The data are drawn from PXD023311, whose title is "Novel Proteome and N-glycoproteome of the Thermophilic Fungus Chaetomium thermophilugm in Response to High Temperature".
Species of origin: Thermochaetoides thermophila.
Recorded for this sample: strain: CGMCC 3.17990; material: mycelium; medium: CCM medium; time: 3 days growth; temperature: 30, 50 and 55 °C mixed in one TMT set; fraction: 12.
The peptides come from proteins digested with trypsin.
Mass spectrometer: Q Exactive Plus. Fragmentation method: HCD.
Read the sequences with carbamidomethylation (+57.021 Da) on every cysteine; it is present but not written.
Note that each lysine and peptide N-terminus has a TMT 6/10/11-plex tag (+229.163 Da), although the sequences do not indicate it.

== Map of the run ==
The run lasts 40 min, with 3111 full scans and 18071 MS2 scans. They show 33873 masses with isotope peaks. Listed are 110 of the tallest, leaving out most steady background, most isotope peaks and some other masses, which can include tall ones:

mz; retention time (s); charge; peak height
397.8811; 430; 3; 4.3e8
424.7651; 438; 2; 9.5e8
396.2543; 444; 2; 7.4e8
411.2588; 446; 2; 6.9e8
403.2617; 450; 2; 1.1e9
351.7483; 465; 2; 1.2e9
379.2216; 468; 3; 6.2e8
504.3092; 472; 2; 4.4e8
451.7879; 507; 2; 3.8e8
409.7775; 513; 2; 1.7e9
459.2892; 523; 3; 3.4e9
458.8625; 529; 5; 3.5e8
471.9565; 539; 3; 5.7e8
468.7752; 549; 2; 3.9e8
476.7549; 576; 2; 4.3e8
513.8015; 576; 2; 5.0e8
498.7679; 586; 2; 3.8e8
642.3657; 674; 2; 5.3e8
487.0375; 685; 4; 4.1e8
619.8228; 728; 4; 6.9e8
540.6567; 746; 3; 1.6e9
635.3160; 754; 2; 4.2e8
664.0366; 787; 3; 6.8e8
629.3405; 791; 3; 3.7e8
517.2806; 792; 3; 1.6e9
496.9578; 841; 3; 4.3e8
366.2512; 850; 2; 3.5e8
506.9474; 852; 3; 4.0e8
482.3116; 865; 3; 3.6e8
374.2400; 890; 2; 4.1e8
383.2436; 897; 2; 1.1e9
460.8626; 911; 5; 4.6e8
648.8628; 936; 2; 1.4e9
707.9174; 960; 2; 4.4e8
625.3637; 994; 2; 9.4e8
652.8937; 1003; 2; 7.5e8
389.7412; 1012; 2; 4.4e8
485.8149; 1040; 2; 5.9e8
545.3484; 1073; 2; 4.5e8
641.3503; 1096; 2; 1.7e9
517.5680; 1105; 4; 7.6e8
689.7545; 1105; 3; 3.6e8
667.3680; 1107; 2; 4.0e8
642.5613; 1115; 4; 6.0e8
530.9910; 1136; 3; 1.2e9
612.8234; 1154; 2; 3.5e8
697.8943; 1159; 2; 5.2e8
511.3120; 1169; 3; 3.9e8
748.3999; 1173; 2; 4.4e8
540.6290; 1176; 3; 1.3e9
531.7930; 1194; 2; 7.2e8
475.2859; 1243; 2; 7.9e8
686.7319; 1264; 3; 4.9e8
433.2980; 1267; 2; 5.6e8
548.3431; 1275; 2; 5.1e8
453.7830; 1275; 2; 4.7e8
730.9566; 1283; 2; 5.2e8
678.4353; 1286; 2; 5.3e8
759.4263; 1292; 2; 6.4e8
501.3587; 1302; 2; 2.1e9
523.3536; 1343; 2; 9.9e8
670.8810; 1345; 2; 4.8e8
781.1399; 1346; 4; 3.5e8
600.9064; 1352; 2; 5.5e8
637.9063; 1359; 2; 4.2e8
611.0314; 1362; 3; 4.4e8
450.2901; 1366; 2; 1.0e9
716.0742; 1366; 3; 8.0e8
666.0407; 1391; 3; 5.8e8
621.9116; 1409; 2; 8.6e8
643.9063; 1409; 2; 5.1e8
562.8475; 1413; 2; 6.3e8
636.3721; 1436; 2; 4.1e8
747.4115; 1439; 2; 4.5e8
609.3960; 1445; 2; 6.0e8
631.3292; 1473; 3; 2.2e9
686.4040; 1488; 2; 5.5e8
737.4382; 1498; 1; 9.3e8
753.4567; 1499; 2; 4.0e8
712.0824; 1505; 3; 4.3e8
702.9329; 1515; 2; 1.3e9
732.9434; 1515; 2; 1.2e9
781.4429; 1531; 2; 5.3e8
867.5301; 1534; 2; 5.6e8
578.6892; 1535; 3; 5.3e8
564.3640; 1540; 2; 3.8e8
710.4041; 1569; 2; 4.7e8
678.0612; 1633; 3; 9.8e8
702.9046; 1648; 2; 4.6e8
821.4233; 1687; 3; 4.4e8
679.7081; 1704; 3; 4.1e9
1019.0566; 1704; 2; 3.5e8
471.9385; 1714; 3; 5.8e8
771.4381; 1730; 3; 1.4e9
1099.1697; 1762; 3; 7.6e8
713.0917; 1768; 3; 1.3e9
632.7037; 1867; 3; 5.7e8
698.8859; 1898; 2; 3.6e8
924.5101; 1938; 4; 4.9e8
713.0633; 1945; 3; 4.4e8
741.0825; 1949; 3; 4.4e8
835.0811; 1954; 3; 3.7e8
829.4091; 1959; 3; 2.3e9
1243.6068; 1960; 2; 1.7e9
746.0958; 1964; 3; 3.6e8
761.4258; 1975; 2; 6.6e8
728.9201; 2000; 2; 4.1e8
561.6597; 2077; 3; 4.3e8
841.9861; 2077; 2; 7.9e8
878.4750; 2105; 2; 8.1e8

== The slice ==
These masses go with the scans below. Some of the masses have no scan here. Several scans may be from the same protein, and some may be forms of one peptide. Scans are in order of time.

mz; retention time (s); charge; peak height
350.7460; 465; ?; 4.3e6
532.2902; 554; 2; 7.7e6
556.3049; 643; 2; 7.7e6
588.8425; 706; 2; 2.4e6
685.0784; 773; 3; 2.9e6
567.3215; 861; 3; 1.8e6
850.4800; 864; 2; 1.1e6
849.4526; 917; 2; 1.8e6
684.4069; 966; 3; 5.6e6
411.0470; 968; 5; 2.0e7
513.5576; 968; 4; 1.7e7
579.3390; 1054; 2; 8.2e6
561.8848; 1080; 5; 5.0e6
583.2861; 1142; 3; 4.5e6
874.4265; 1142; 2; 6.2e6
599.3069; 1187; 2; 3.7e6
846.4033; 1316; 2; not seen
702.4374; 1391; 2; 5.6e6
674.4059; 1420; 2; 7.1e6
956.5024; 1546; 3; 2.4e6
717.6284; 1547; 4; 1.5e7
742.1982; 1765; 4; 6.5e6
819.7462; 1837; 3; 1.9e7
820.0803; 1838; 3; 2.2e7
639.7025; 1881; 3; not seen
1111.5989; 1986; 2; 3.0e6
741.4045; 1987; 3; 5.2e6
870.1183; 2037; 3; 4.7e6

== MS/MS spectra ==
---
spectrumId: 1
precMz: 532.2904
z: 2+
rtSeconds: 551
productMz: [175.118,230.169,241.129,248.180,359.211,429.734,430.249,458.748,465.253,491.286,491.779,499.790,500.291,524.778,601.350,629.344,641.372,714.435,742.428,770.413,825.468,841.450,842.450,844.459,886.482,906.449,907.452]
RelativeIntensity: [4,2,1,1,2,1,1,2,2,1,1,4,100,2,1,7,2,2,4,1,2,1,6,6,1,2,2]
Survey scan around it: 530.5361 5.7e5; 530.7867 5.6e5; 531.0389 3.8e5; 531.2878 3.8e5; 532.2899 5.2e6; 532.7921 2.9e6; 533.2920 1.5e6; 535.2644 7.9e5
What each peak is:
- 175.118: y1 +R
- 359.211: b1 +E
- 430.249: b2 +A
- 629.344: b4 +AQ
- 742.428: b5 +L
- 641.372: y6-CH4SO
- 825.468: b6-CH4SO
- 601.350: a4
- 714.435: a5
- 500.291: p-CH4SO^2+
- 230.169: tag ion
Sequence: EAAQLM(+15.99)R
Confidence: fairly confident

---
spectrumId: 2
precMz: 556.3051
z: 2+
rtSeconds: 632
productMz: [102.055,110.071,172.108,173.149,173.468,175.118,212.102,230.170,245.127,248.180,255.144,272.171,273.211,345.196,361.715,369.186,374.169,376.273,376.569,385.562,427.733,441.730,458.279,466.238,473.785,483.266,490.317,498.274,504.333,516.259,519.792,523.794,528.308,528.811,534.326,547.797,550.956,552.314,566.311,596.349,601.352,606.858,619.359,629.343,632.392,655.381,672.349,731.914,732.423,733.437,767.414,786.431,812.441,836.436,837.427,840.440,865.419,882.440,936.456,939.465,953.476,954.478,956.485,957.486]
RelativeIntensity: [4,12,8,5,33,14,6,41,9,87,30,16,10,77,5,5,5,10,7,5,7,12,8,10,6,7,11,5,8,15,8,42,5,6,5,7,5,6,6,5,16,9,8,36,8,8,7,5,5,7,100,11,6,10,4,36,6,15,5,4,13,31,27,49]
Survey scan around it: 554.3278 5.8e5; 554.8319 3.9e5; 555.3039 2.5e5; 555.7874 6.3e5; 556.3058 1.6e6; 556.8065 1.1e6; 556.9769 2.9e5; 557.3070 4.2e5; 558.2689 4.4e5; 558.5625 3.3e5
What each peak is:
- 175.118: y1 +R
- 272.171: y2 +P
- 483.266: y4 +PN
- 596.349: y5 +L
- 767.414: y7 +GN
- 345.196: b1 +N(+0.98)
- 516.259: b3 +GN
- 629.343: b4 +L
- 840.440: b6 +PN
- 255.144: y2-NH3
- 369.186: y3-NH3
- 466.238: y4-NH3
- 601.352: a4
- 812.441: a6
- 547.797: p-NH3^2+
- 230.170: tag ion
Sequence: N(+0.98)GNLPNPR
Confidence: confident

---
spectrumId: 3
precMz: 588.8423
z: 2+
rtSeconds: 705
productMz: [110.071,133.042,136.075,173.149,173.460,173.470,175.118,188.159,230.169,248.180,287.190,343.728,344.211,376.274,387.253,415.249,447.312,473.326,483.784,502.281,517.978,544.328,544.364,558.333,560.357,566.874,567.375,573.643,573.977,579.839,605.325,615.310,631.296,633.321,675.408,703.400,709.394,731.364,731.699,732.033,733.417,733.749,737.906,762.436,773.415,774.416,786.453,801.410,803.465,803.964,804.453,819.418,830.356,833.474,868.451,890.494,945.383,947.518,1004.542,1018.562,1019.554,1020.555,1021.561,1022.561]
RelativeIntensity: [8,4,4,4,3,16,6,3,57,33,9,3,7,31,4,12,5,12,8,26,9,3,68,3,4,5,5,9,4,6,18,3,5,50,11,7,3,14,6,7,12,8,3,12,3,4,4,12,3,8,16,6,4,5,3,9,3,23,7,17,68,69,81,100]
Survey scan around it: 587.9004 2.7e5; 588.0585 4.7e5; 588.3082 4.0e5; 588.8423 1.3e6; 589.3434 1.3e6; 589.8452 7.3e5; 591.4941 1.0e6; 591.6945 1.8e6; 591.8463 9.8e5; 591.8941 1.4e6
What each peak is:
- 376.274: y1 +K
- 447.312: y2 +A
- 544.364: y3 +P
- 675.408: y4 +M
- 762.436: y5 +S
- 833.474: y6 +A
- 890.494: y7 +G
- 287.190: b1 +G
- 344.211: b2 +G
- 415.249: b3 +A
- 502.281: b4 +S
- 633.321: b5 +M
- 801.410: b7 +PA
- 615.310: b5-H2O
- 387.253: a3
- 605.325: a5
- 773.415: a7
- 579.839: p-H2O^2+
- 230.169: tag ion
Sequence: GGASMPAK
Confidence: confident

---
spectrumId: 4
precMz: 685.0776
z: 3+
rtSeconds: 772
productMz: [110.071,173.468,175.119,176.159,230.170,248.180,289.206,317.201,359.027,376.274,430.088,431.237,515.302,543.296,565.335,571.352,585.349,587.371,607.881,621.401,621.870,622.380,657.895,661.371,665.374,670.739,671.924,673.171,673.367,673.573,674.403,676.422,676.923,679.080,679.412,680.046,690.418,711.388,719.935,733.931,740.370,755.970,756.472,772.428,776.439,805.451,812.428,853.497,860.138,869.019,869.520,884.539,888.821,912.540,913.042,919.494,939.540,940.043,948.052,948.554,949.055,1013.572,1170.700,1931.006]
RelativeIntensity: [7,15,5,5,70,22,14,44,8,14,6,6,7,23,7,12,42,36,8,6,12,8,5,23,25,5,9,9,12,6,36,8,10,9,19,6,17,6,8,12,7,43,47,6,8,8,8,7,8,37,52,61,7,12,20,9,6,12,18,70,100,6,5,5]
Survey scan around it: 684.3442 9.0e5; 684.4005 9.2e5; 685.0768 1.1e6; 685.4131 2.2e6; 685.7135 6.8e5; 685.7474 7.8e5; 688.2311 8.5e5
What each peak is:
- 376.274: y1 +K
- 587.371: y3 +PN
- 674.403: y4 +S
- 884.539: y6 +PI
- 621.401: y7^2+ +K
- 671.924: y8^2+ +T
- 755.970: y10^2+ +PA
- 869.019: y12^2+ +PE
- 317.201: b1 +S
- 543.296: b3 +PE
- 711.388: b5 +PA
- 812.428: b6 +T
- 585.349: b7^2+ +K
- 690.418: b9^2+ +PI
- 733.931: b10^2+ +S
- 289.206: a1
- 515.302: a3
- 679.080: p-H2O^3+
- 853.497: int. PEPATK
- 230.170: tag ion
- 679.412: p-H2O^3+ 13C
- 756.472: y10^2+ 13C
- 869.520: y12^2+ 13C
Sequence: SPEPATKPISPNK
Confidence: confident

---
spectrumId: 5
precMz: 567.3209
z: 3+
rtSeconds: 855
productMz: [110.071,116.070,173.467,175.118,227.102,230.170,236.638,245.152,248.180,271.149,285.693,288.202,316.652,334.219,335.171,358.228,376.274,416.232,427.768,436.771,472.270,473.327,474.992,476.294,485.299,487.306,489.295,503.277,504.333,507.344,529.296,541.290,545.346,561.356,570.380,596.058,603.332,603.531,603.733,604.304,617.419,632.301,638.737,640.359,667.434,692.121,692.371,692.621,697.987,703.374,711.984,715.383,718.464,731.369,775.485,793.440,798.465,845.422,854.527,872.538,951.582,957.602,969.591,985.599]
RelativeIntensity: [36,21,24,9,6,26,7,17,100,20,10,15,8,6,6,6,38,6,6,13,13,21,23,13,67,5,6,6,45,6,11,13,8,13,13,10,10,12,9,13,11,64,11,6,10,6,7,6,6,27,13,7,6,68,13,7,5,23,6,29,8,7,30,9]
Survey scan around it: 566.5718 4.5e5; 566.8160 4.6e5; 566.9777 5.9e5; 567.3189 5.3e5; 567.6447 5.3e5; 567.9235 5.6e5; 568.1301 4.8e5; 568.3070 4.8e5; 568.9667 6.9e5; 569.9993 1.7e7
What each peak is:
- 376.274: y1 +K
- 504.333: y2 +Q
- 617.419: y3 +I
- 718.464: y4 +T
- 775.485: y5 +G
- 872.538: y6 +P
- 436.771: y6^2+
- 969.591: y7 +P
- 485.299: y7^2+
- 358.228: b1 +Q
- 472.270: b2 +N
- 632.301: b3 +C
- 731.369: b4 +V
- 487.306: y2-NH3
- 854.527: y6-H2O
- 427.768: y6-H2O^2+
- 951.582: y7-H2O
- 476.294: y7-H2O^2+
- 604.304: a3
- 703.374: a4
- 230.170: tag ion
Sequence: QNCVPPGTIQK
Confidence: confident

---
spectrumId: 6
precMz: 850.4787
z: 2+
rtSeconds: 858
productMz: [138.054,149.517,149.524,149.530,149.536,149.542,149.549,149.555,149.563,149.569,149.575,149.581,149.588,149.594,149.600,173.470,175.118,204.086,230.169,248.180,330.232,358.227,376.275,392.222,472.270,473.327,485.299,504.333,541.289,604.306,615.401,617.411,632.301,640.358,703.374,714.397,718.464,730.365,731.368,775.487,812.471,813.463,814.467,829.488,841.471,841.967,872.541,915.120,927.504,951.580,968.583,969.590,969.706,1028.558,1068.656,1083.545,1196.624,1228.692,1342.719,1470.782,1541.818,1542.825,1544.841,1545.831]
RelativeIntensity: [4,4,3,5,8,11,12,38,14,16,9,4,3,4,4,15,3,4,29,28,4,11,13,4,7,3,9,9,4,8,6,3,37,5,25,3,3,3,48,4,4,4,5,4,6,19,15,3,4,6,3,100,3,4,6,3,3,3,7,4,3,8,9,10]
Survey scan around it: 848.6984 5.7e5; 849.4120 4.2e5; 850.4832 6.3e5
Same neutral mass as scan 5, in a different charge state and at about the same time. Recurring here: scan 5's y1, y2, y3, y4, y5, y6, y7 and y7^2+.
What each peak is:
- 376.275: y1 +K
- 504.333: y2 +Q
- 617.411: y3 +I
- 718.464: y4 +T
- 775.487: y5 +G
- 872.541: y6 +P
- 969.590: y7 +P
- 485.299: y7^2+
- 1068.656: y8 +V
- 1228.692: y9 +C
- 1342.719: y10 +N
- 358.227: b1 +Q
- 472.270: b2 +N
- 632.301: b3 +C
- 731.368: b4 +V
- 1083.545: b8
- 1196.624: b9 +I
- 951.580: y7-H2O
- 330.232: a1
- 604.306: a3
- 703.374: a4
- 841.471: p-H2O^2+
- 841.967: p-NH3^2+
- 230.169: tag ion
Sequence: QNCVPPGTIQK
Confidence: confident

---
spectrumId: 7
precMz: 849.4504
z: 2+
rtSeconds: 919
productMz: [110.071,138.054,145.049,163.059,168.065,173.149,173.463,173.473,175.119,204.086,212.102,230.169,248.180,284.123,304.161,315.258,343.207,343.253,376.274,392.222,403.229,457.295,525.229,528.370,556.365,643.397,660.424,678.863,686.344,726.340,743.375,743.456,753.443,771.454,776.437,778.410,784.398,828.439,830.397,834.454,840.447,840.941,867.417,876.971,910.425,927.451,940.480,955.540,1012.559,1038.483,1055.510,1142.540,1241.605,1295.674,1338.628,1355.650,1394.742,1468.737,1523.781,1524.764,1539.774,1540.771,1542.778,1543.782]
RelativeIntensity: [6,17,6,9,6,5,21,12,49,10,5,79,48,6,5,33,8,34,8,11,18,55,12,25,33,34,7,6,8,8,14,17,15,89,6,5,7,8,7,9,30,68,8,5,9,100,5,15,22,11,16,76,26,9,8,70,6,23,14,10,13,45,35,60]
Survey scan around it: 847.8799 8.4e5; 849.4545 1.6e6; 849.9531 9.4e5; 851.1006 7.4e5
What each peak is:
- 175.119: y1 +R
- 304.161: y2 +E
- 403.229: y3 +V
- 686.344: y6 +PGE
- 830.397: y8 +SG
- 927.451: y9 +P
- 1055.510: y10 +Q
- 1142.540: y11 +S
- 1241.605: y12 +V
- 1355.650: y13 +N
- 343.253: b1 +I
- 457.295: b2 +N
- 556.365: b3 +V
- 643.397: b4 +S
- 771.454: b5 +Q
- 955.540: b7 +PS
- 1012.559: b8 +G
- 1295.674: b11 +PGE
- 1394.742: b12 +V
- 1523.781: b13 +E
- 726.340: y7-NH3
- 910.425: y9-NH3
- 1038.483: y10-NH3
- 1338.628: y13-NH3
- 753.443: b5-H2O
- 315.258: a1
- 528.370: a3
- 743.456: a5
- 840.447: p-H2O^2+
- 840.941: p-NH3^2+
- 212.102: int. GPG
- 284.123: int. PGE
- 525.229: int. PSGPGE
- 230.169: tag ion
Sequence: INVSQPSGPGEVER
Confidence: confident

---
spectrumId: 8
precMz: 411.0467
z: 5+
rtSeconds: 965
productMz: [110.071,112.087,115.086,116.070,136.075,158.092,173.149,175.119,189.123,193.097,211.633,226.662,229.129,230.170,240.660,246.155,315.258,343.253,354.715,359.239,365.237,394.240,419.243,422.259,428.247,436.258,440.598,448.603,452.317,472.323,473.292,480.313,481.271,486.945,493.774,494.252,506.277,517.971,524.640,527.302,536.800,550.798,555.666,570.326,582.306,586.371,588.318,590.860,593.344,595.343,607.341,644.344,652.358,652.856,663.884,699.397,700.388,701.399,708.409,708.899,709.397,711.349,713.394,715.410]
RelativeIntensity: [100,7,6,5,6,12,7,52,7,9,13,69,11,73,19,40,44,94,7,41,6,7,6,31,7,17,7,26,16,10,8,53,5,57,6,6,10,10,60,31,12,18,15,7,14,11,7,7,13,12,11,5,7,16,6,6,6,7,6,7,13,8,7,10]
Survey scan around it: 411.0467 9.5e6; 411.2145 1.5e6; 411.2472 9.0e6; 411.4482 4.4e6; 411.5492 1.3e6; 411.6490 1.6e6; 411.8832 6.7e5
What each peak is:
- 175.119: y1 +R
- 246.155: y2 +A
- 359.239: y3 +L
- 472.323: y4 +I
- 586.371: y5 +N
- 715.410: y6 +E
- 436.258: y7^2+ +R
- 493.774: y8^2+ +D
- 448.603: y9^3+ +K
- 486.945: y10^3+ +D
- 524.640: y11^3+ +L
- 570.326: y12^3+ +H
- 343.253: b1 +L
- 480.313: b2 +H
- 240.660: b2^2+
- 354.715: b4^2+ +LD
- 590.860: b6^2+ +KD
- 394.240: b6^3+
- 527.302: b9^3+ +REN
- 158.092: y1-NH3
- 229.129: y2-NH3
- 663.884: y9-NH3^2+
- 315.258: a1
- 452.317: a2
- 473.292: int. DK
- 588.318: int. DKD
- 701.399: int. LDKD
- 110.071: imm. H
- 112.087: imm. R-NH3
- 230.170: tag ion
Sequence: LHLDKDRENILAR
Confidence: confident

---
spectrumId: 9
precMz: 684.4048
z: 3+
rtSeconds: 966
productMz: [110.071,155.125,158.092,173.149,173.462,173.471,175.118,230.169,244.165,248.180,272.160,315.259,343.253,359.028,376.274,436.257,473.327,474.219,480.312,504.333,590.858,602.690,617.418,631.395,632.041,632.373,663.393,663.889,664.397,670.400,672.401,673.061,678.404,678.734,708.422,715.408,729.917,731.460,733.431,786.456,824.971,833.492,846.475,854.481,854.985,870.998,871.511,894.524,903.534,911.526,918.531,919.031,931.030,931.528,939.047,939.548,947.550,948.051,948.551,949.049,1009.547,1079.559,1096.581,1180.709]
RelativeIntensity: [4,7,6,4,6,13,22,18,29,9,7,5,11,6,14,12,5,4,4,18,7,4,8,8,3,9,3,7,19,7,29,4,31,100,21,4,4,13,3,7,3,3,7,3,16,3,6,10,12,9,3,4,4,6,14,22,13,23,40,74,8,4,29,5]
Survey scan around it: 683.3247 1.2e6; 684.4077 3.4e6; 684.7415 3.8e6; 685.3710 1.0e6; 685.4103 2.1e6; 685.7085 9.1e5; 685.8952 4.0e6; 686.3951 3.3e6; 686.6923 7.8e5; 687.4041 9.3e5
Same neutral mass as scan 8, at another charge and at about the same time. Recurring here: that scan's b1, b2, b6^2+, y1, y6 and y7^2+.
What each peak is:
- 175.118: y1 +R
- 715.408: y6
- 871.511: y7 +R
- 436.257: y7^2+
- 672.401: y9^2+ +KD
- 729.917: y10^2+ +D
- 786.456: y11^2+ +L
- 854.985: y12^2+ +H
- 343.253: b1 +L
- 480.312: b2 +H
- 708.422: b4 +LD
- 1180.709: b6 +KD
- 590.858: b6^2+
- 733.431: b8^2+ +RE
- 903.534: b11^2+ +NIL
- 939.047: b12^2+ +A
- 158.092: y1-NH3
- 854.481: y7-NH3
- 663.393: y9-H2O^2+
- 663.889: y9-NH3^2+
- 846.475: y12-NH3^2+
- 894.524: b11-H2O^2+
- 315.259: a1
- 678.404: p-H2O^3+
- 678.734: p-NH3^3+
- 110.071: imm. H
- 230.169: tag ion
- 939.548: b12^2+ 13C
Sequence: LHLDKDRENILAR
Confidence: confident

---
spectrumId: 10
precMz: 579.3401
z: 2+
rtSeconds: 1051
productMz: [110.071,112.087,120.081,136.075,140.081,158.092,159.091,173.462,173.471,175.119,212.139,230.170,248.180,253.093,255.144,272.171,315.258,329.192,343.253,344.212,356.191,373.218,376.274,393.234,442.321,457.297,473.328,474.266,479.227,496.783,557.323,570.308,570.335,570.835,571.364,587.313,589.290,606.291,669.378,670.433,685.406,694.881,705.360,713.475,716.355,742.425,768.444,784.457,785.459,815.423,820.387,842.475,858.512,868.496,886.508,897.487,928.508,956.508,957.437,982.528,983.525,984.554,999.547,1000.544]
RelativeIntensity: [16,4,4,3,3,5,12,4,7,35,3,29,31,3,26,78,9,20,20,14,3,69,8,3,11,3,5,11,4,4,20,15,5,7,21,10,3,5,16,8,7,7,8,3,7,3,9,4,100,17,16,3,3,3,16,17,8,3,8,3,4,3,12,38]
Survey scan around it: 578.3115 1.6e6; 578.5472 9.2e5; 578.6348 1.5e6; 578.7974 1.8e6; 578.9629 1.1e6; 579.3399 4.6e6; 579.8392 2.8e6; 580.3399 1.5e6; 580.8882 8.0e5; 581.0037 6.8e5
What each peak is:
- 175.119: y1 +R
- 272.171: y2 +P
- 373.218: y3 +T
- 587.313: y5 +VD
- 716.355: y6 +E
- 815.423: y7 +V
- 343.253: b1 +L
- 442.321: b2 +V
- 571.364: b3 +E
- 670.433: b4 +V
- 785.459: b5 +D
- 886.508: b6 +T
- 158.092: y1-NH3
- 255.144: y2-NH3
- 356.191: y3-NH3
- 868.496: b6-H2O
- 315.258: a1
- 858.512: a6
- 570.335: p-H2O^2+
- 112.087: imm. R-NH3
- 230.170: tag ion
Sequence: LVEVDTPR
Confidence: confident

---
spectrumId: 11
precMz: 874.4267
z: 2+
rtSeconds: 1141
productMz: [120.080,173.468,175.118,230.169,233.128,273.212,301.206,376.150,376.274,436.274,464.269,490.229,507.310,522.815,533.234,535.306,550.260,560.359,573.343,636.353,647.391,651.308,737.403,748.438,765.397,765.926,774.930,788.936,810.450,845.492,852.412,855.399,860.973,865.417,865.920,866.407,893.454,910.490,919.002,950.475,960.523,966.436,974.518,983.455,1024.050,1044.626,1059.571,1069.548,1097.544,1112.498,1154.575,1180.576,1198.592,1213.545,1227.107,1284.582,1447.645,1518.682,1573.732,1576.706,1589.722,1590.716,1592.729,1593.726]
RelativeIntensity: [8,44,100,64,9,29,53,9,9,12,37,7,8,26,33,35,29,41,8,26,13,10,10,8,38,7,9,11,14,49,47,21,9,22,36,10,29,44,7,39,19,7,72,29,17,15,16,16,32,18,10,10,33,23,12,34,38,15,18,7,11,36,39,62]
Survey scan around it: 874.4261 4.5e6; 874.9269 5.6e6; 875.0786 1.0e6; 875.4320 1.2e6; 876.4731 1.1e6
What each peak is:
- 175.118: y1 +R
- 550.260: y4 +PYD
- 651.308: y5 +T
- 855.399: y7 +GF
- 983.455: y8 +Q
- 1112.498: y9 +E
- 1213.545: y10 +T
- 1284.582: y11 +A
- 1447.645: y12 +Y
- 301.206: b1 +A
- 464.269: b2 +Y
- 535.306: b3 +A
- 636.353: b4 +T
- 765.397: b5 +E
- 893.454: b6 +Q
- 950.475: b7 +G
- 1097.544: b8 +F
- 1198.592: b9 +T
- 1573.732: b12 +PYD
- 533.234: y4-NH3
- 966.436: y8-NH3
- 1180.576: b9-H2O
- 273.212: a1
- 436.274: a2
- 507.310: a3
- 737.403: a5
- 1069.548: a8
- 865.417: p-H2O^2+
- 865.920: p-NH3^2+
- 376.150: int. PYD
- 120.080: imm. F
- 230.169: tag ion
Sequence: AYATEQGFTPYDR
Confidence: confident

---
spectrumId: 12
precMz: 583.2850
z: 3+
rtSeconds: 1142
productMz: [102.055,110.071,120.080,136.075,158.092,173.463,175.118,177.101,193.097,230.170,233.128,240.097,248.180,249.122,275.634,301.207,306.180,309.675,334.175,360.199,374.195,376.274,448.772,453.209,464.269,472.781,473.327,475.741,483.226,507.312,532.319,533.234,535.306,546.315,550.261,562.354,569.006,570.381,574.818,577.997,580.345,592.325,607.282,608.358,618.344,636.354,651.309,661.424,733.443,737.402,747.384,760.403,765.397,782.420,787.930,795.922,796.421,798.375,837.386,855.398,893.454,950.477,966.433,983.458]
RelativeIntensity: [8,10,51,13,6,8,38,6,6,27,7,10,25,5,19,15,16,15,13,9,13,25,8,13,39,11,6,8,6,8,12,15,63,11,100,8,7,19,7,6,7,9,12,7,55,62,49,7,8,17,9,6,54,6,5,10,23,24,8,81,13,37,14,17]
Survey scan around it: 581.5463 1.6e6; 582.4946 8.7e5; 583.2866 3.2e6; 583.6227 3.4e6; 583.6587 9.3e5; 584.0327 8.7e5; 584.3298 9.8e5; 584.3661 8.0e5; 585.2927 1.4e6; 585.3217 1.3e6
The same neutral mass as scan 11, at another charge and at about the same time. Recurring here: scan 11's b5, b6, b7, y1, y4, y5, y7 and y8.
What each peak is:
- 175.118: y1 +R
- 453.209: y3 +YD
- 550.261: y4 +P
- 275.634: y4^2+
- 651.309: y5 +T
- 798.375: y6 +F
- 855.398: y7 +G
- 983.458: y8 +Q
- 607.282: y10^2+ +TE
- 301.207: b1 +A
- 464.269: b2 +Y
- 535.306: b3 +A
- 636.354: b4 +T
- 765.397: b5 +E
- 893.454: b6 +Q
- 950.477: b7 +G
- 158.092: y1-NH3
- 533.234: y4-NH3
- 837.386: y7-H2O
- 966.433: y8-NH3
- 483.226: y8-H2O^2+
- 618.344: b4-H2O
- 747.384: b5-H2O
- 507.312: a3
- 608.358: a4
- 737.402: a5
- 249.122: int. FT
- 102.055: imm. E
- 120.080: imm. F
- 136.075: imm. Y
- 230.170: tag ion
Sequence: AYATEQGFTPYDR
Confidence: confident

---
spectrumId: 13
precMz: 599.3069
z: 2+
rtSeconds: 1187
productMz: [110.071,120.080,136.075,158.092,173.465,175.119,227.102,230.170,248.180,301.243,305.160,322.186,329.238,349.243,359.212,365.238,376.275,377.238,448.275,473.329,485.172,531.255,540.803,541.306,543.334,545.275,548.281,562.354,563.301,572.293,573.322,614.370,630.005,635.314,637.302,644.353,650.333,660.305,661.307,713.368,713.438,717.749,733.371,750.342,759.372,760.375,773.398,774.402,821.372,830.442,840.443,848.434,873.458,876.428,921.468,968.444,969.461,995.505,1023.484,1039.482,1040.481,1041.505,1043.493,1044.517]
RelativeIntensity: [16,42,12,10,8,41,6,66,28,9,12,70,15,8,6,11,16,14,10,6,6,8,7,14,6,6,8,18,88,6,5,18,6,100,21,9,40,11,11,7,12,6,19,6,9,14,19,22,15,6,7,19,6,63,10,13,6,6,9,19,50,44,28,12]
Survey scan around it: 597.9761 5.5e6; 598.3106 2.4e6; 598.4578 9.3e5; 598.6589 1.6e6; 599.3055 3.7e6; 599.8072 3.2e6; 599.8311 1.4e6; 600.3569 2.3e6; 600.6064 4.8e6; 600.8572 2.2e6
What each peak is:
- 175.119: y1 +R
- 322.186: y2 +F
- 548.281: y4 +PE
- 635.314: y5 +S
- 750.342: y6 +D
- 821.372: y7 +A
- 377.238: b1 +F
- 448.275: b2 +A
- 563.301: b3 +D
- 650.333: b4 +S
- 876.428: b6 +PE
- 158.092: y1-NH3
- 305.160: y2-NH3
- 531.255: y4-NH3
- 349.243: a1
- 848.434: a6
- 227.102: int. PE
- 120.080: imm. F
- 230.170: tag ion
Sequence: FADSPEFR
Confidence: confident
Probable co-eluting peptide: NAGTAEFLVDQQNR (3+, m/z 597.98): y4 545.275, b4 573.322, b5 644.353, y5 660.305, y6 759.372, b6 773.398

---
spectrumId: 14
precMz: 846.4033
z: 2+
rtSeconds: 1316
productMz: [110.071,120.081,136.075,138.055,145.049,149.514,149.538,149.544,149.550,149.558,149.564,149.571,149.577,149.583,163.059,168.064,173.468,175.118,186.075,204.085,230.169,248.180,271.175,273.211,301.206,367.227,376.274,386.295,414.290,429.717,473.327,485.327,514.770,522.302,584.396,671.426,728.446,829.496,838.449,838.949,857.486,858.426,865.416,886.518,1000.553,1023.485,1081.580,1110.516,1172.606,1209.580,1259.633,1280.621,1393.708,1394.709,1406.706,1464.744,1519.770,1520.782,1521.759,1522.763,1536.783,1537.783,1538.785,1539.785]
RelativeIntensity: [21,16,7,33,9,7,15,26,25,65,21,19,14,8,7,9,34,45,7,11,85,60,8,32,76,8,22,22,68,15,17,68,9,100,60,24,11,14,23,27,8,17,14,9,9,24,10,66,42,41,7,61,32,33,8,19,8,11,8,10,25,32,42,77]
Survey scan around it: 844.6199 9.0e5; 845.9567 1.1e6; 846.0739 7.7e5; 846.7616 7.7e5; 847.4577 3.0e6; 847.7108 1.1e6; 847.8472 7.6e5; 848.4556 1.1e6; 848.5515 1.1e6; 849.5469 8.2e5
What each peak is: no ion series assigned
Sequence: no reliable match

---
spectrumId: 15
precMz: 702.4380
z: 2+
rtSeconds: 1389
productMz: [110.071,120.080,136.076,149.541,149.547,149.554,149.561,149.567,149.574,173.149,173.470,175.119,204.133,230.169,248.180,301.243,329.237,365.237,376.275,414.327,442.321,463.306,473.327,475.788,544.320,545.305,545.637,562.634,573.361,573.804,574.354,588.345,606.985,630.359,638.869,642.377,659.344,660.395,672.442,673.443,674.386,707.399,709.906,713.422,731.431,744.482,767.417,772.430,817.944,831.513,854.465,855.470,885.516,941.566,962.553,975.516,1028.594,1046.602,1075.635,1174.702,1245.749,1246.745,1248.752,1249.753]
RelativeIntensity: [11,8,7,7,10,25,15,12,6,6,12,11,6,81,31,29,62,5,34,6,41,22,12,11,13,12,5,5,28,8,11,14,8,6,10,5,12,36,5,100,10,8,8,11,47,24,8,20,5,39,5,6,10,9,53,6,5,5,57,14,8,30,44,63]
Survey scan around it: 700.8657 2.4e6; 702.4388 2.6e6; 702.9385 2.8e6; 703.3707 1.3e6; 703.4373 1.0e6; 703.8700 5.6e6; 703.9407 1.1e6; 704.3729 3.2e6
What each peak is:
- 376.275: y1 +K
- 463.306: y2 +S
- 673.443: y4 +PL
- 744.482: y5 +A
- 831.513: y6 +S
- 962.553: y7 +M
- 1075.635: y8 +I
- 329.237: b1 +V
- 442.321: b2 +I
- 573.361: b3 +M
- 660.395: b4 +S
- 731.431: b5 +A
- 941.566: b7 +PL
- 1028.594: b8 +S
- 642.377: b4-H2O
- 713.422: b5-H2O
- 301.243: a1
- 414.327: a2
- 230.169: tag ion
Sequence: VIMSAPLSK
Confidence: confident

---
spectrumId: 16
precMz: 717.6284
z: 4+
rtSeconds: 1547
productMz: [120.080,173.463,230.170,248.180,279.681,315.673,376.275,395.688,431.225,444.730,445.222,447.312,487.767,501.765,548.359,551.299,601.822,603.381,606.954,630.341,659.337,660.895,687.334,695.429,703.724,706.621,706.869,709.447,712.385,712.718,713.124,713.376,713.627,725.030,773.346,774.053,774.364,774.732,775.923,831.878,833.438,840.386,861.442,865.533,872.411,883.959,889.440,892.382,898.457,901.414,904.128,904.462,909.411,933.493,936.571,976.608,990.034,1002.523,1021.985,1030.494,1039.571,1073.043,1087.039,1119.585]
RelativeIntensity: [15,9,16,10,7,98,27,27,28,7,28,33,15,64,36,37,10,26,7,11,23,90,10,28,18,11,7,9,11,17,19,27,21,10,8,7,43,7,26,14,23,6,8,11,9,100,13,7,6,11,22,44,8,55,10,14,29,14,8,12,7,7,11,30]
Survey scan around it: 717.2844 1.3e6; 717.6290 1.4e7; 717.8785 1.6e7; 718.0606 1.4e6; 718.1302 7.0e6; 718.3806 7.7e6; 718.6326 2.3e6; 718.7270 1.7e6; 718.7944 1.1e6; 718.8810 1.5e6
What each peak is:
- 376.275: y1 +K
- 447.312: y2 +A
- 548.359: y3 +T
- 695.429: y4 +F
- 865.533: y6 +GI
- 936.571: y7 +A
- 603.381: y9^2+ +RI
- 660.895: y10^2+ +D
- 775.923: y12^2+ +DD
- 833.438: y13^2+ +D
- 883.959: y14^2+ +T
- 933.493: y15^2+ +V
- 990.034: y16^2+ +L
- 1039.571: y17^2+ +V
- 1119.585: y18^2+ +C
- 630.341: b3 +RED
- 315.673: b3^2+
- 395.688: b4^2+ +C
- 889.440: b5 +V
- 445.222: b5^2+
- 1002.523: b6 +L
- 501.765: b6^2+
- 551.299: b7^2+ +V
- 601.822: b8^2+ +T
- 659.337: b9^2+ +D
- 774.364: b11^2+ +DD
- 831.878: b12^2+ +D
- 606.954: b13^3+ +R
- 1030.494: b16^2+ +IAG
- 687.334: b16^3+
- 1087.039: b17^2+ +I
- 725.030: b17^3+
- 774.053: b18^3+ +F
- 773.346: b4-NH3
- 872.411: b5-NH3
- 901.414: b13-NH3^2+
- 1021.985: b16-NH3^2+
- 861.442: a5
- 713.124: p-H2O^4+
- 713.376: p-NH3^4+
- 120.080: imm. F
- 230.170: tag ion
- 713.627: p-NH3^4+ 13C
Sequence: REDCVLVTDDDDRIAGIFTAK
Confidence: confident

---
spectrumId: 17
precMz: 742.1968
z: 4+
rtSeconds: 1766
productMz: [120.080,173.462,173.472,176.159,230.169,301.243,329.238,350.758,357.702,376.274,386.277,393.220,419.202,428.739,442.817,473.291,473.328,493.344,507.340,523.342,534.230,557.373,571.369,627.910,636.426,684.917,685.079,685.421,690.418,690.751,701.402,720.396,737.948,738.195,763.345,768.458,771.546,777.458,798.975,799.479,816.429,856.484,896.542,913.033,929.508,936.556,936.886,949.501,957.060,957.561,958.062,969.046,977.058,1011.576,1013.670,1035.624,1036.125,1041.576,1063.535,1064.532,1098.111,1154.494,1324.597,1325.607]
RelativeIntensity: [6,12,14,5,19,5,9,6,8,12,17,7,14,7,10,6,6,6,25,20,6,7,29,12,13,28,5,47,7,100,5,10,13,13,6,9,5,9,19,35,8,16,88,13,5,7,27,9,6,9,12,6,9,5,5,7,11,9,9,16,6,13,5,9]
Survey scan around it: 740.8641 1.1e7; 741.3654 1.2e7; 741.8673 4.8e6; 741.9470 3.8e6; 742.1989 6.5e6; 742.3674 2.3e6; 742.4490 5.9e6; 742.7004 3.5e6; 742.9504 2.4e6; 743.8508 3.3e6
What each peak is:
- 376.274: y1 +K
- 523.342: y2 +F
- 636.426: y3 +I
- 799.479: y4 +Y
- 896.542: y5 +P
- 1011.576: y6 +D
- 684.917: y7^2+ +K
- 798.975: y9^2+ +LD
- 856.484: y10^2+ +D
- 913.033: y11^2+ +I
- 977.058: y12^2+ +Q
- 1041.576: y13^2+ +E
- 1098.111: y14^2+ +L
- 350.758: b2^2+ +KL
- 771.546: b3 +A
- 386.277: b3^2+
- 442.817: b4^2+ +L
- 1013.670: b5 +E
- 507.340: b5^2+
- 571.369: b6^2+ +Q
- 627.910: b7^2+ +I
- 685.421: b8^2+ +D
- 1035.624: b12^2+
- 690.751: b12^3+
- 777.458: b14^3+ +PY
- 737.948: p-NH3^4+
- 473.291: int. DK
- 701.402: int. DLDK
- 120.080: imm. F
- 230.169: tag ion
- 738.195: p-NH3^4+ 13C
- 1036.125: b12^2+ 13C
Sequence: KLALEQIDLDKDPYIFK
Confidence: confident

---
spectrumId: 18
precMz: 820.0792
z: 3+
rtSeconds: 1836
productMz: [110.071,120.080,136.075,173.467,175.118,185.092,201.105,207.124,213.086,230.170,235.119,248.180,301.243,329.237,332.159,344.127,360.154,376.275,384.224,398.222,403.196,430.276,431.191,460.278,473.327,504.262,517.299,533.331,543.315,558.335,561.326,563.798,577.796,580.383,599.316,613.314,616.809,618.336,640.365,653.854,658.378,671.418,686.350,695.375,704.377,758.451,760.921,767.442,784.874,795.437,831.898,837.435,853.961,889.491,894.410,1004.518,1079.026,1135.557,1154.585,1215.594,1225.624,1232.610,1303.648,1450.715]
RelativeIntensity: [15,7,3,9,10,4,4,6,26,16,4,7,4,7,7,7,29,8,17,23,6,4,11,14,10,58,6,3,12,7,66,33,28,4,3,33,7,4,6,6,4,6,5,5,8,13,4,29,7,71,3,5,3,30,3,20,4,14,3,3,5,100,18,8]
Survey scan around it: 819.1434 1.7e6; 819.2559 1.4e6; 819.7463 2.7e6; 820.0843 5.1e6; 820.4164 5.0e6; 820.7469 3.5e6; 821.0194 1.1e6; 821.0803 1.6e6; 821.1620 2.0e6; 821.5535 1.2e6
What each peak is:
- 175.118: y1 +R
- 430.276: y4 +AAL
- 558.335: y5 +Q
- 671.418: y6 +I
- 758.451: y7 +S
- 889.491: y8 +M
- 1004.518: y9 +D
- 1135.557: y10 +M
- 1232.610: y11 +P
- 616.809: y11^2+
- 1303.648: y12 +A
- 1450.715: y13 +F
- 831.898: y15^2+ +PD
- 329.237: b1 +V
- 460.278: b2 +M
- 561.326: b3 +T
- 658.378: b4 +P
- 795.437: b5 +H
- 398.222: b5^2+
- 504.262: b7^2+ +PD
- 1154.585: b8 +F
- 577.796: b8^2+
- 1225.624: b9 +A
- 613.314: b9^2+
- 784.874: b12^2+ +PMD
- 1215.594: y11-NH3
- 543.315: b3-H2O
- 640.365: b4-H2O
- 301.243: a1
- 533.331: a3
- 767.442: a5
- 185.092: int. PD-CO
- 207.124: int. PH-CO
- 213.086: int. PD
- 235.119: int. PH
- 344.127: int. PMD
- 360.154: int. PDF
- 384.224: int. IQAA
- 431.191: int. PDFA
- 110.071: imm. H
- 120.080: imm. F
- 230.170: tag ion
Sequence: VMTPHPDFAPMDMSIQAALR picked at isotope +1
Confidence: confident

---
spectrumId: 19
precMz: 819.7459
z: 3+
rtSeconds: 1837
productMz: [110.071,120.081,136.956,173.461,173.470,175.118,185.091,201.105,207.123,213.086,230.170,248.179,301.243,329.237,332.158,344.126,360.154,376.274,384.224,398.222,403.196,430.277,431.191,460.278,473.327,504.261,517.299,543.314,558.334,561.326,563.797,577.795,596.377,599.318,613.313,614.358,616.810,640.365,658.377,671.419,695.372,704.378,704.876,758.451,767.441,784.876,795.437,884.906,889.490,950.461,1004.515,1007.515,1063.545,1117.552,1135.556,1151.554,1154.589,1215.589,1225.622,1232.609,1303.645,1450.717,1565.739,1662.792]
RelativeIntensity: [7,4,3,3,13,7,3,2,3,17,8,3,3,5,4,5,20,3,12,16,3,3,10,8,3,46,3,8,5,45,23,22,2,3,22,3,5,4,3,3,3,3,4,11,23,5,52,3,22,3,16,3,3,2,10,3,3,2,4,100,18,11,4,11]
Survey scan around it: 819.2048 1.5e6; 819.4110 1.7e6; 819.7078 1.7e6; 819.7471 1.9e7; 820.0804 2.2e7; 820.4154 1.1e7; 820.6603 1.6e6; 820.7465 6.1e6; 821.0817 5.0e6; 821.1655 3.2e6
What each peak is:
- 175.118: y1 +R
- 430.277: y4 +AAL
- 558.334: y5 +Q
- 671.419: y6 +I
- 758.451: y7 +S
- 889.490: y8 +M
- 1004.515: y9 +D
- 1135.556: y10 +M
- 1232.609: y11 +P
- 616.810: y11^2+
- 1303.645: y12 +A
- 1450.717: y13 +F
- 1565.739: y14 +D
- 1662.792: y15 +P
- 329.237: b1 +V
- 460.278: b2 +M
- 561.326: b3 +T
- 658.377: b4 +P
- 795.437: b5 +H
- 398.222: b5^2+
- 1007.515: b7 +PD
- 504.261: b7^2+
- 1154.589: b8 +F
- 577.795: b8^2+
- 1225.622: b9 +A
- 613.313: b9^2+
- 784.876: b12^2+ +PMD
- 1117.552: y10-H2O
- 1215.589: y11-NH3
- 543.314: b3-H2O
- 640.365: b4-H2O
- 884.906: b14-H2O^2+
- 301.243: a1
- 767.441: a5
- 185.091: int. PD-CO
- 213.086: int. PD
- 344.126: int. PMD
- 360.154: int. PDF
- 384.224: int. IQAA
- 431.191: int. PDFA
- 110.071: imm. H
- 120.081: imm. F
- 230.170: tag ion
Sequence: VMTPHPDFAPMDMSIQAALR
Confidence: confident

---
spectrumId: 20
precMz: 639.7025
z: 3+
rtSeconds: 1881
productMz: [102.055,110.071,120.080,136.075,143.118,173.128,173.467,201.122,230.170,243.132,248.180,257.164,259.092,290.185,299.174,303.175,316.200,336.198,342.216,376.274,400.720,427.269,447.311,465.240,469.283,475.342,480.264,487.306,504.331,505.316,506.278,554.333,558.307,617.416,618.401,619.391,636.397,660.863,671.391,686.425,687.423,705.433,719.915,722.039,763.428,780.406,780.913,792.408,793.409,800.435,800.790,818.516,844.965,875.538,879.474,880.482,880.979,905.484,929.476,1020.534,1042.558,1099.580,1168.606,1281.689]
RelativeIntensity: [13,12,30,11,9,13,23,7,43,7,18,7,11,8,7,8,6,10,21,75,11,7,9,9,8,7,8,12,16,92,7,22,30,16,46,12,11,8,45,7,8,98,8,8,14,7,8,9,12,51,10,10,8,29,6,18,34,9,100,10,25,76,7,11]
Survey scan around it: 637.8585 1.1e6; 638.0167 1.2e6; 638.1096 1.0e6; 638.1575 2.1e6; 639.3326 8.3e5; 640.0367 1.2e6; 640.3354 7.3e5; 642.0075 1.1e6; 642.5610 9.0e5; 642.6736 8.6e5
What each peak is:
- 376.274: y1 +K
- 505.316: y2 +E
- 618.401: y3 +I
- 705.433: y4 +S
- 818.516: y5 +I
- 875.538: y6 +G
- 558.307: b3 +EQA
- 671.391: b4 +L
- 800.435: b5 +E
- 929.476: b6 +E
- 1042.558: b7 +L
- 1099.580: b8 +G
- 487.306: y2-H2O
- 687.423: y4-H2O
- 1281.689: b10-H2O
- 173.128: int. IS-CO
- 201.122: int. IS
- 243.132: int. LE
- 259.092: int. EE
- 102.055: imm. E
- 230.170: tag ion
Sequence: EQALEELGISIEK
Confidence: confident

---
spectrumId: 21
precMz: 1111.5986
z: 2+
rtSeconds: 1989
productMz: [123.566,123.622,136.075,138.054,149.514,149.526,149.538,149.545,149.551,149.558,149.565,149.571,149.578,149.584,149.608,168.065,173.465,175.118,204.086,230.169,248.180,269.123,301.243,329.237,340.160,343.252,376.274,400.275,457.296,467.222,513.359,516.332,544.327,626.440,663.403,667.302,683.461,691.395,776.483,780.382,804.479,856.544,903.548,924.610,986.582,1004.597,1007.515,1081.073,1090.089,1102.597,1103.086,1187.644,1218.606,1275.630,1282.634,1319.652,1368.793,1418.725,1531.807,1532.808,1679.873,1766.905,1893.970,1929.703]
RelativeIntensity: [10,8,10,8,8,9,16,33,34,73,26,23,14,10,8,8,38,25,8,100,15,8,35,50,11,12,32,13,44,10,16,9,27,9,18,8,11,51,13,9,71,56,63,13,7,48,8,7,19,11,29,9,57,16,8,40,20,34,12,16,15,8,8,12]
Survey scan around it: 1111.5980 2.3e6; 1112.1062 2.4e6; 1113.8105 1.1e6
What each peak is:
- 175.118: y1 +R
- 467.222: y3 +YE
- 667.302: y5 +AE
- 780.382: y6 +L
- 1007.515: y8 +QV
- 1218.606: y10 +PN
- 1319.652: y11 +T
- 1418.725: y12 +V
- 1531.807: y13 +I
- 1893.970: y16 +QSF
- 329.237: b1 +V
- 457.296: b2 +Q
- 544.327: b3 +S
- 691.395: b4 +F
- 804.479: b5 +I
- 903.548: b6 +V
- 1004.597: b7 +T
- 986.582: b7-H2O
- 301.243: a1
- 516.332: a3
- 663.403: a4
- 776.483: a5
- 1102.597: p-H2O^2+
- 1103.086: p-NH3^2+
- 340.160: int. PNQ
- 136.075: imm. Y
- 230.169: tag ion
- 1532.808: y13 13C
Sequence: VQSFIVTPNQVLAEYER
Confidence: confident

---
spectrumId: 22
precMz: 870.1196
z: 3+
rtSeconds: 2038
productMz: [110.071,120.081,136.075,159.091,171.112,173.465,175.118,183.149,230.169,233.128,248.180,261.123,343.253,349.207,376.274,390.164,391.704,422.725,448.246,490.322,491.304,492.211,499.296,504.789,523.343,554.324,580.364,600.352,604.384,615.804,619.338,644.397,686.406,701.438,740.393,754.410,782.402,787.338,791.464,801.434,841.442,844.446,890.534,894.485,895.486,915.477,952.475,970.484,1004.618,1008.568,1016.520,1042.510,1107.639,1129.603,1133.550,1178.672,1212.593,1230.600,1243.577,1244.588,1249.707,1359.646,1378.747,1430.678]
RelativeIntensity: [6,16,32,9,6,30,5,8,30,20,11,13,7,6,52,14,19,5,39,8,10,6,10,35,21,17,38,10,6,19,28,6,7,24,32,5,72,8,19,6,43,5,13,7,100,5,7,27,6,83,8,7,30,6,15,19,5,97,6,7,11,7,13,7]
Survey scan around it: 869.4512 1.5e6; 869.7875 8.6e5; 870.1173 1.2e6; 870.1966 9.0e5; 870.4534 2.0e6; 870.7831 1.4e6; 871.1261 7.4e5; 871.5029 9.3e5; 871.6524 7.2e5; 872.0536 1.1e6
What each peak is:
- 376.274: y1 +K
- 523.343: y2 +F
- 580.364: y3 +G
- 740.393: y4 +C
- 841.442: y5 +T
- 970.484: y6 +E
- 1133.550: y7 +Y
- 1230.600: y8 +P
- 615.804: y8^2+
- 1359.646: y9 +E
- 1430.678: y10 +A
- 619.338: b3 +NFQ
- 782.402: b4 +Y
- 895.486: b5 +L
- 1008.568: b6 +L
- 1107.639: b7 +V
- 1178.672: b8 +A
- 1249.707: b9 +A
- 1378.747: b10 +E
- 952.475: y6-H2O
- 1212.593: y8-H2O
- 754.410: a4
- 171.112: int. VA
- 233.128: int. PY-CO
- 261.123: int. PY
- 390.164: int. EPY
- 120.081: imm. F
- 136.075: imm. Y
- 230.169: tag ion
Sequence: NFQYLLVAAEPYETCGFK
Confidence: confident

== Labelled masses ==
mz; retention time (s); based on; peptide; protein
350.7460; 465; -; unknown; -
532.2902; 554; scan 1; EAAQLM(+15.99)R; Putative 40S ribosomal protein (G0S2Y0)
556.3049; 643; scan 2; N(+0.98)GNLPNPR; K Homology domain-containing protein (G0RYV2)
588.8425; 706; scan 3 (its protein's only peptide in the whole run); GGASMPAK; Putative bhlh/zip transcription factor (G0S0G3) (rests on one peptide)
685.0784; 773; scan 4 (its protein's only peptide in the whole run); SPEPATKPISPNK; Putative sequence-specific DNA binding protein (G0SHD3) (rests on one peptide)
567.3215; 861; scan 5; QNCVPPGTIQK; Putative 1,3-beta-glucan protein (G0SE02)
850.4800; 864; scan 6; QNCVPPGTIQK; Putative 1,3-beta-glucan protein (G0SE02)
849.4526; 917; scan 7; INVSQPSGPGEVER; K Homology domain-containing protein (G0RYV2)
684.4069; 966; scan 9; LHLDKDRENILAR; 60S ribosomal protein L26-like protein (G0RYN9)
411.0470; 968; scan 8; LHLDKDRENILAR; 60S ribosomal protein L26-like protein (G0RYN9)
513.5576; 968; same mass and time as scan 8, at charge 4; LHLDKDRENILAR; 60S ribosomal protein L26-like protein (G0RYN9)
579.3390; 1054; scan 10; LVEVDTPR; Putative 1,3-beta-glucan protein (G0SE02)
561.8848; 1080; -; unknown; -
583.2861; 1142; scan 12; AYATEQGFTPYDR; K Homology domain-containing protein (G0RYV2)
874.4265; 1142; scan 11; AYATEQGFTPYDR; K Homology domain-containing protein (G0RYV2)
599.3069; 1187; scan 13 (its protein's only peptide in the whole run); FADSPEFR; F-box domain-containing protein (G0S9P2) (rests on one peptide)
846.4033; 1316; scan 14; unknown; -
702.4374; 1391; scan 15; VIMSAPLSK; 60S ribosomal protein L26-like protein (G0RYN9)
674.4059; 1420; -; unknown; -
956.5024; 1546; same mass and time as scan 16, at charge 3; REDCVLVTDDDDRIAGIFTAK; Putative 40S ribosomal protein (G0S2Y0)
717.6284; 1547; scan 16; REDCVLVTDDDDRIAGIFTAK; Putative 40S ribosomal protein (G0S2Y0)
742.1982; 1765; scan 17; KLALEQIDLDKDPYIFK; Splicing factor 3a subunit 2-like protein (G0S6H7)
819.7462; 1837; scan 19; VMTPHPDFAPMDMSIQAALR; Putative 40S ribosomal protein (G0S2Y0)
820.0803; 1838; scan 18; VMTPHPDFAPMDMSIQAALR picked at isotope +1; Putative 40S ribosomal protein (G0S2Y0)
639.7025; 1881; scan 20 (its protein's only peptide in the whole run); EQALEELGISIEK; Putative microtubule motor protein (G0SE58) (rests on one peptide)
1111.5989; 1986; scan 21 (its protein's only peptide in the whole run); VQSFIVTPNQVLAEYER; Reductase-like protein (G0SAD6) (rests on one peptide)
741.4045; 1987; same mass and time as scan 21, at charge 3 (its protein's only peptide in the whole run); VQSFIVTPNQVLAEYER; Reductase-like protein (G0SAD6) (rests on one peptide)
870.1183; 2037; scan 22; NFQYLLVAAEPYETCGFK; Splicing factor 3a subunit 2-like protein (G0S6H7)

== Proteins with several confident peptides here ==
- Scans 1, 16, 18 and 19: 3 peptides of Putative 40S ribosomal protein (CTHT_0018890, G0S2Y0, Chaetomium thermophilum). These scans cover residues 111-131, 272-278 and 321-340 of its 1118 residues.
- Scans 2, 7, 11 and 12: 3 peptides of K Homology domain-containing protein (CTHT_0000680, G0RYV2, Chaetomium thermophilum). These scans cover residues 104-116, 367-374 and 422-435 of its 553 residues.
- Scans 5, 6 and 10: 2 peptides of Putative 1,3-beta-glucan protein (CTHT_0061940, G0SE02, Chaetomium thermophilum). These scans cover residues 264-274 and 477-484 of its 529 residues.
- Scans 8, 9 and 15: 2 peptides of 60S ribosomal protein L26-like protein (CTHT_0007360, G0RYN9, Chaetomium thermophilum). These scans cover residues 28-36 and 108-120 of its 138 residues.
- Scans 17 and 22: 2 peptides of Splicing factor 3a subunit 2-like protein (CTHT_0034960, G0S6H7, Chaetomium thermophilum). These scans cover residues 32-48 and 182-199 of its 247 residues.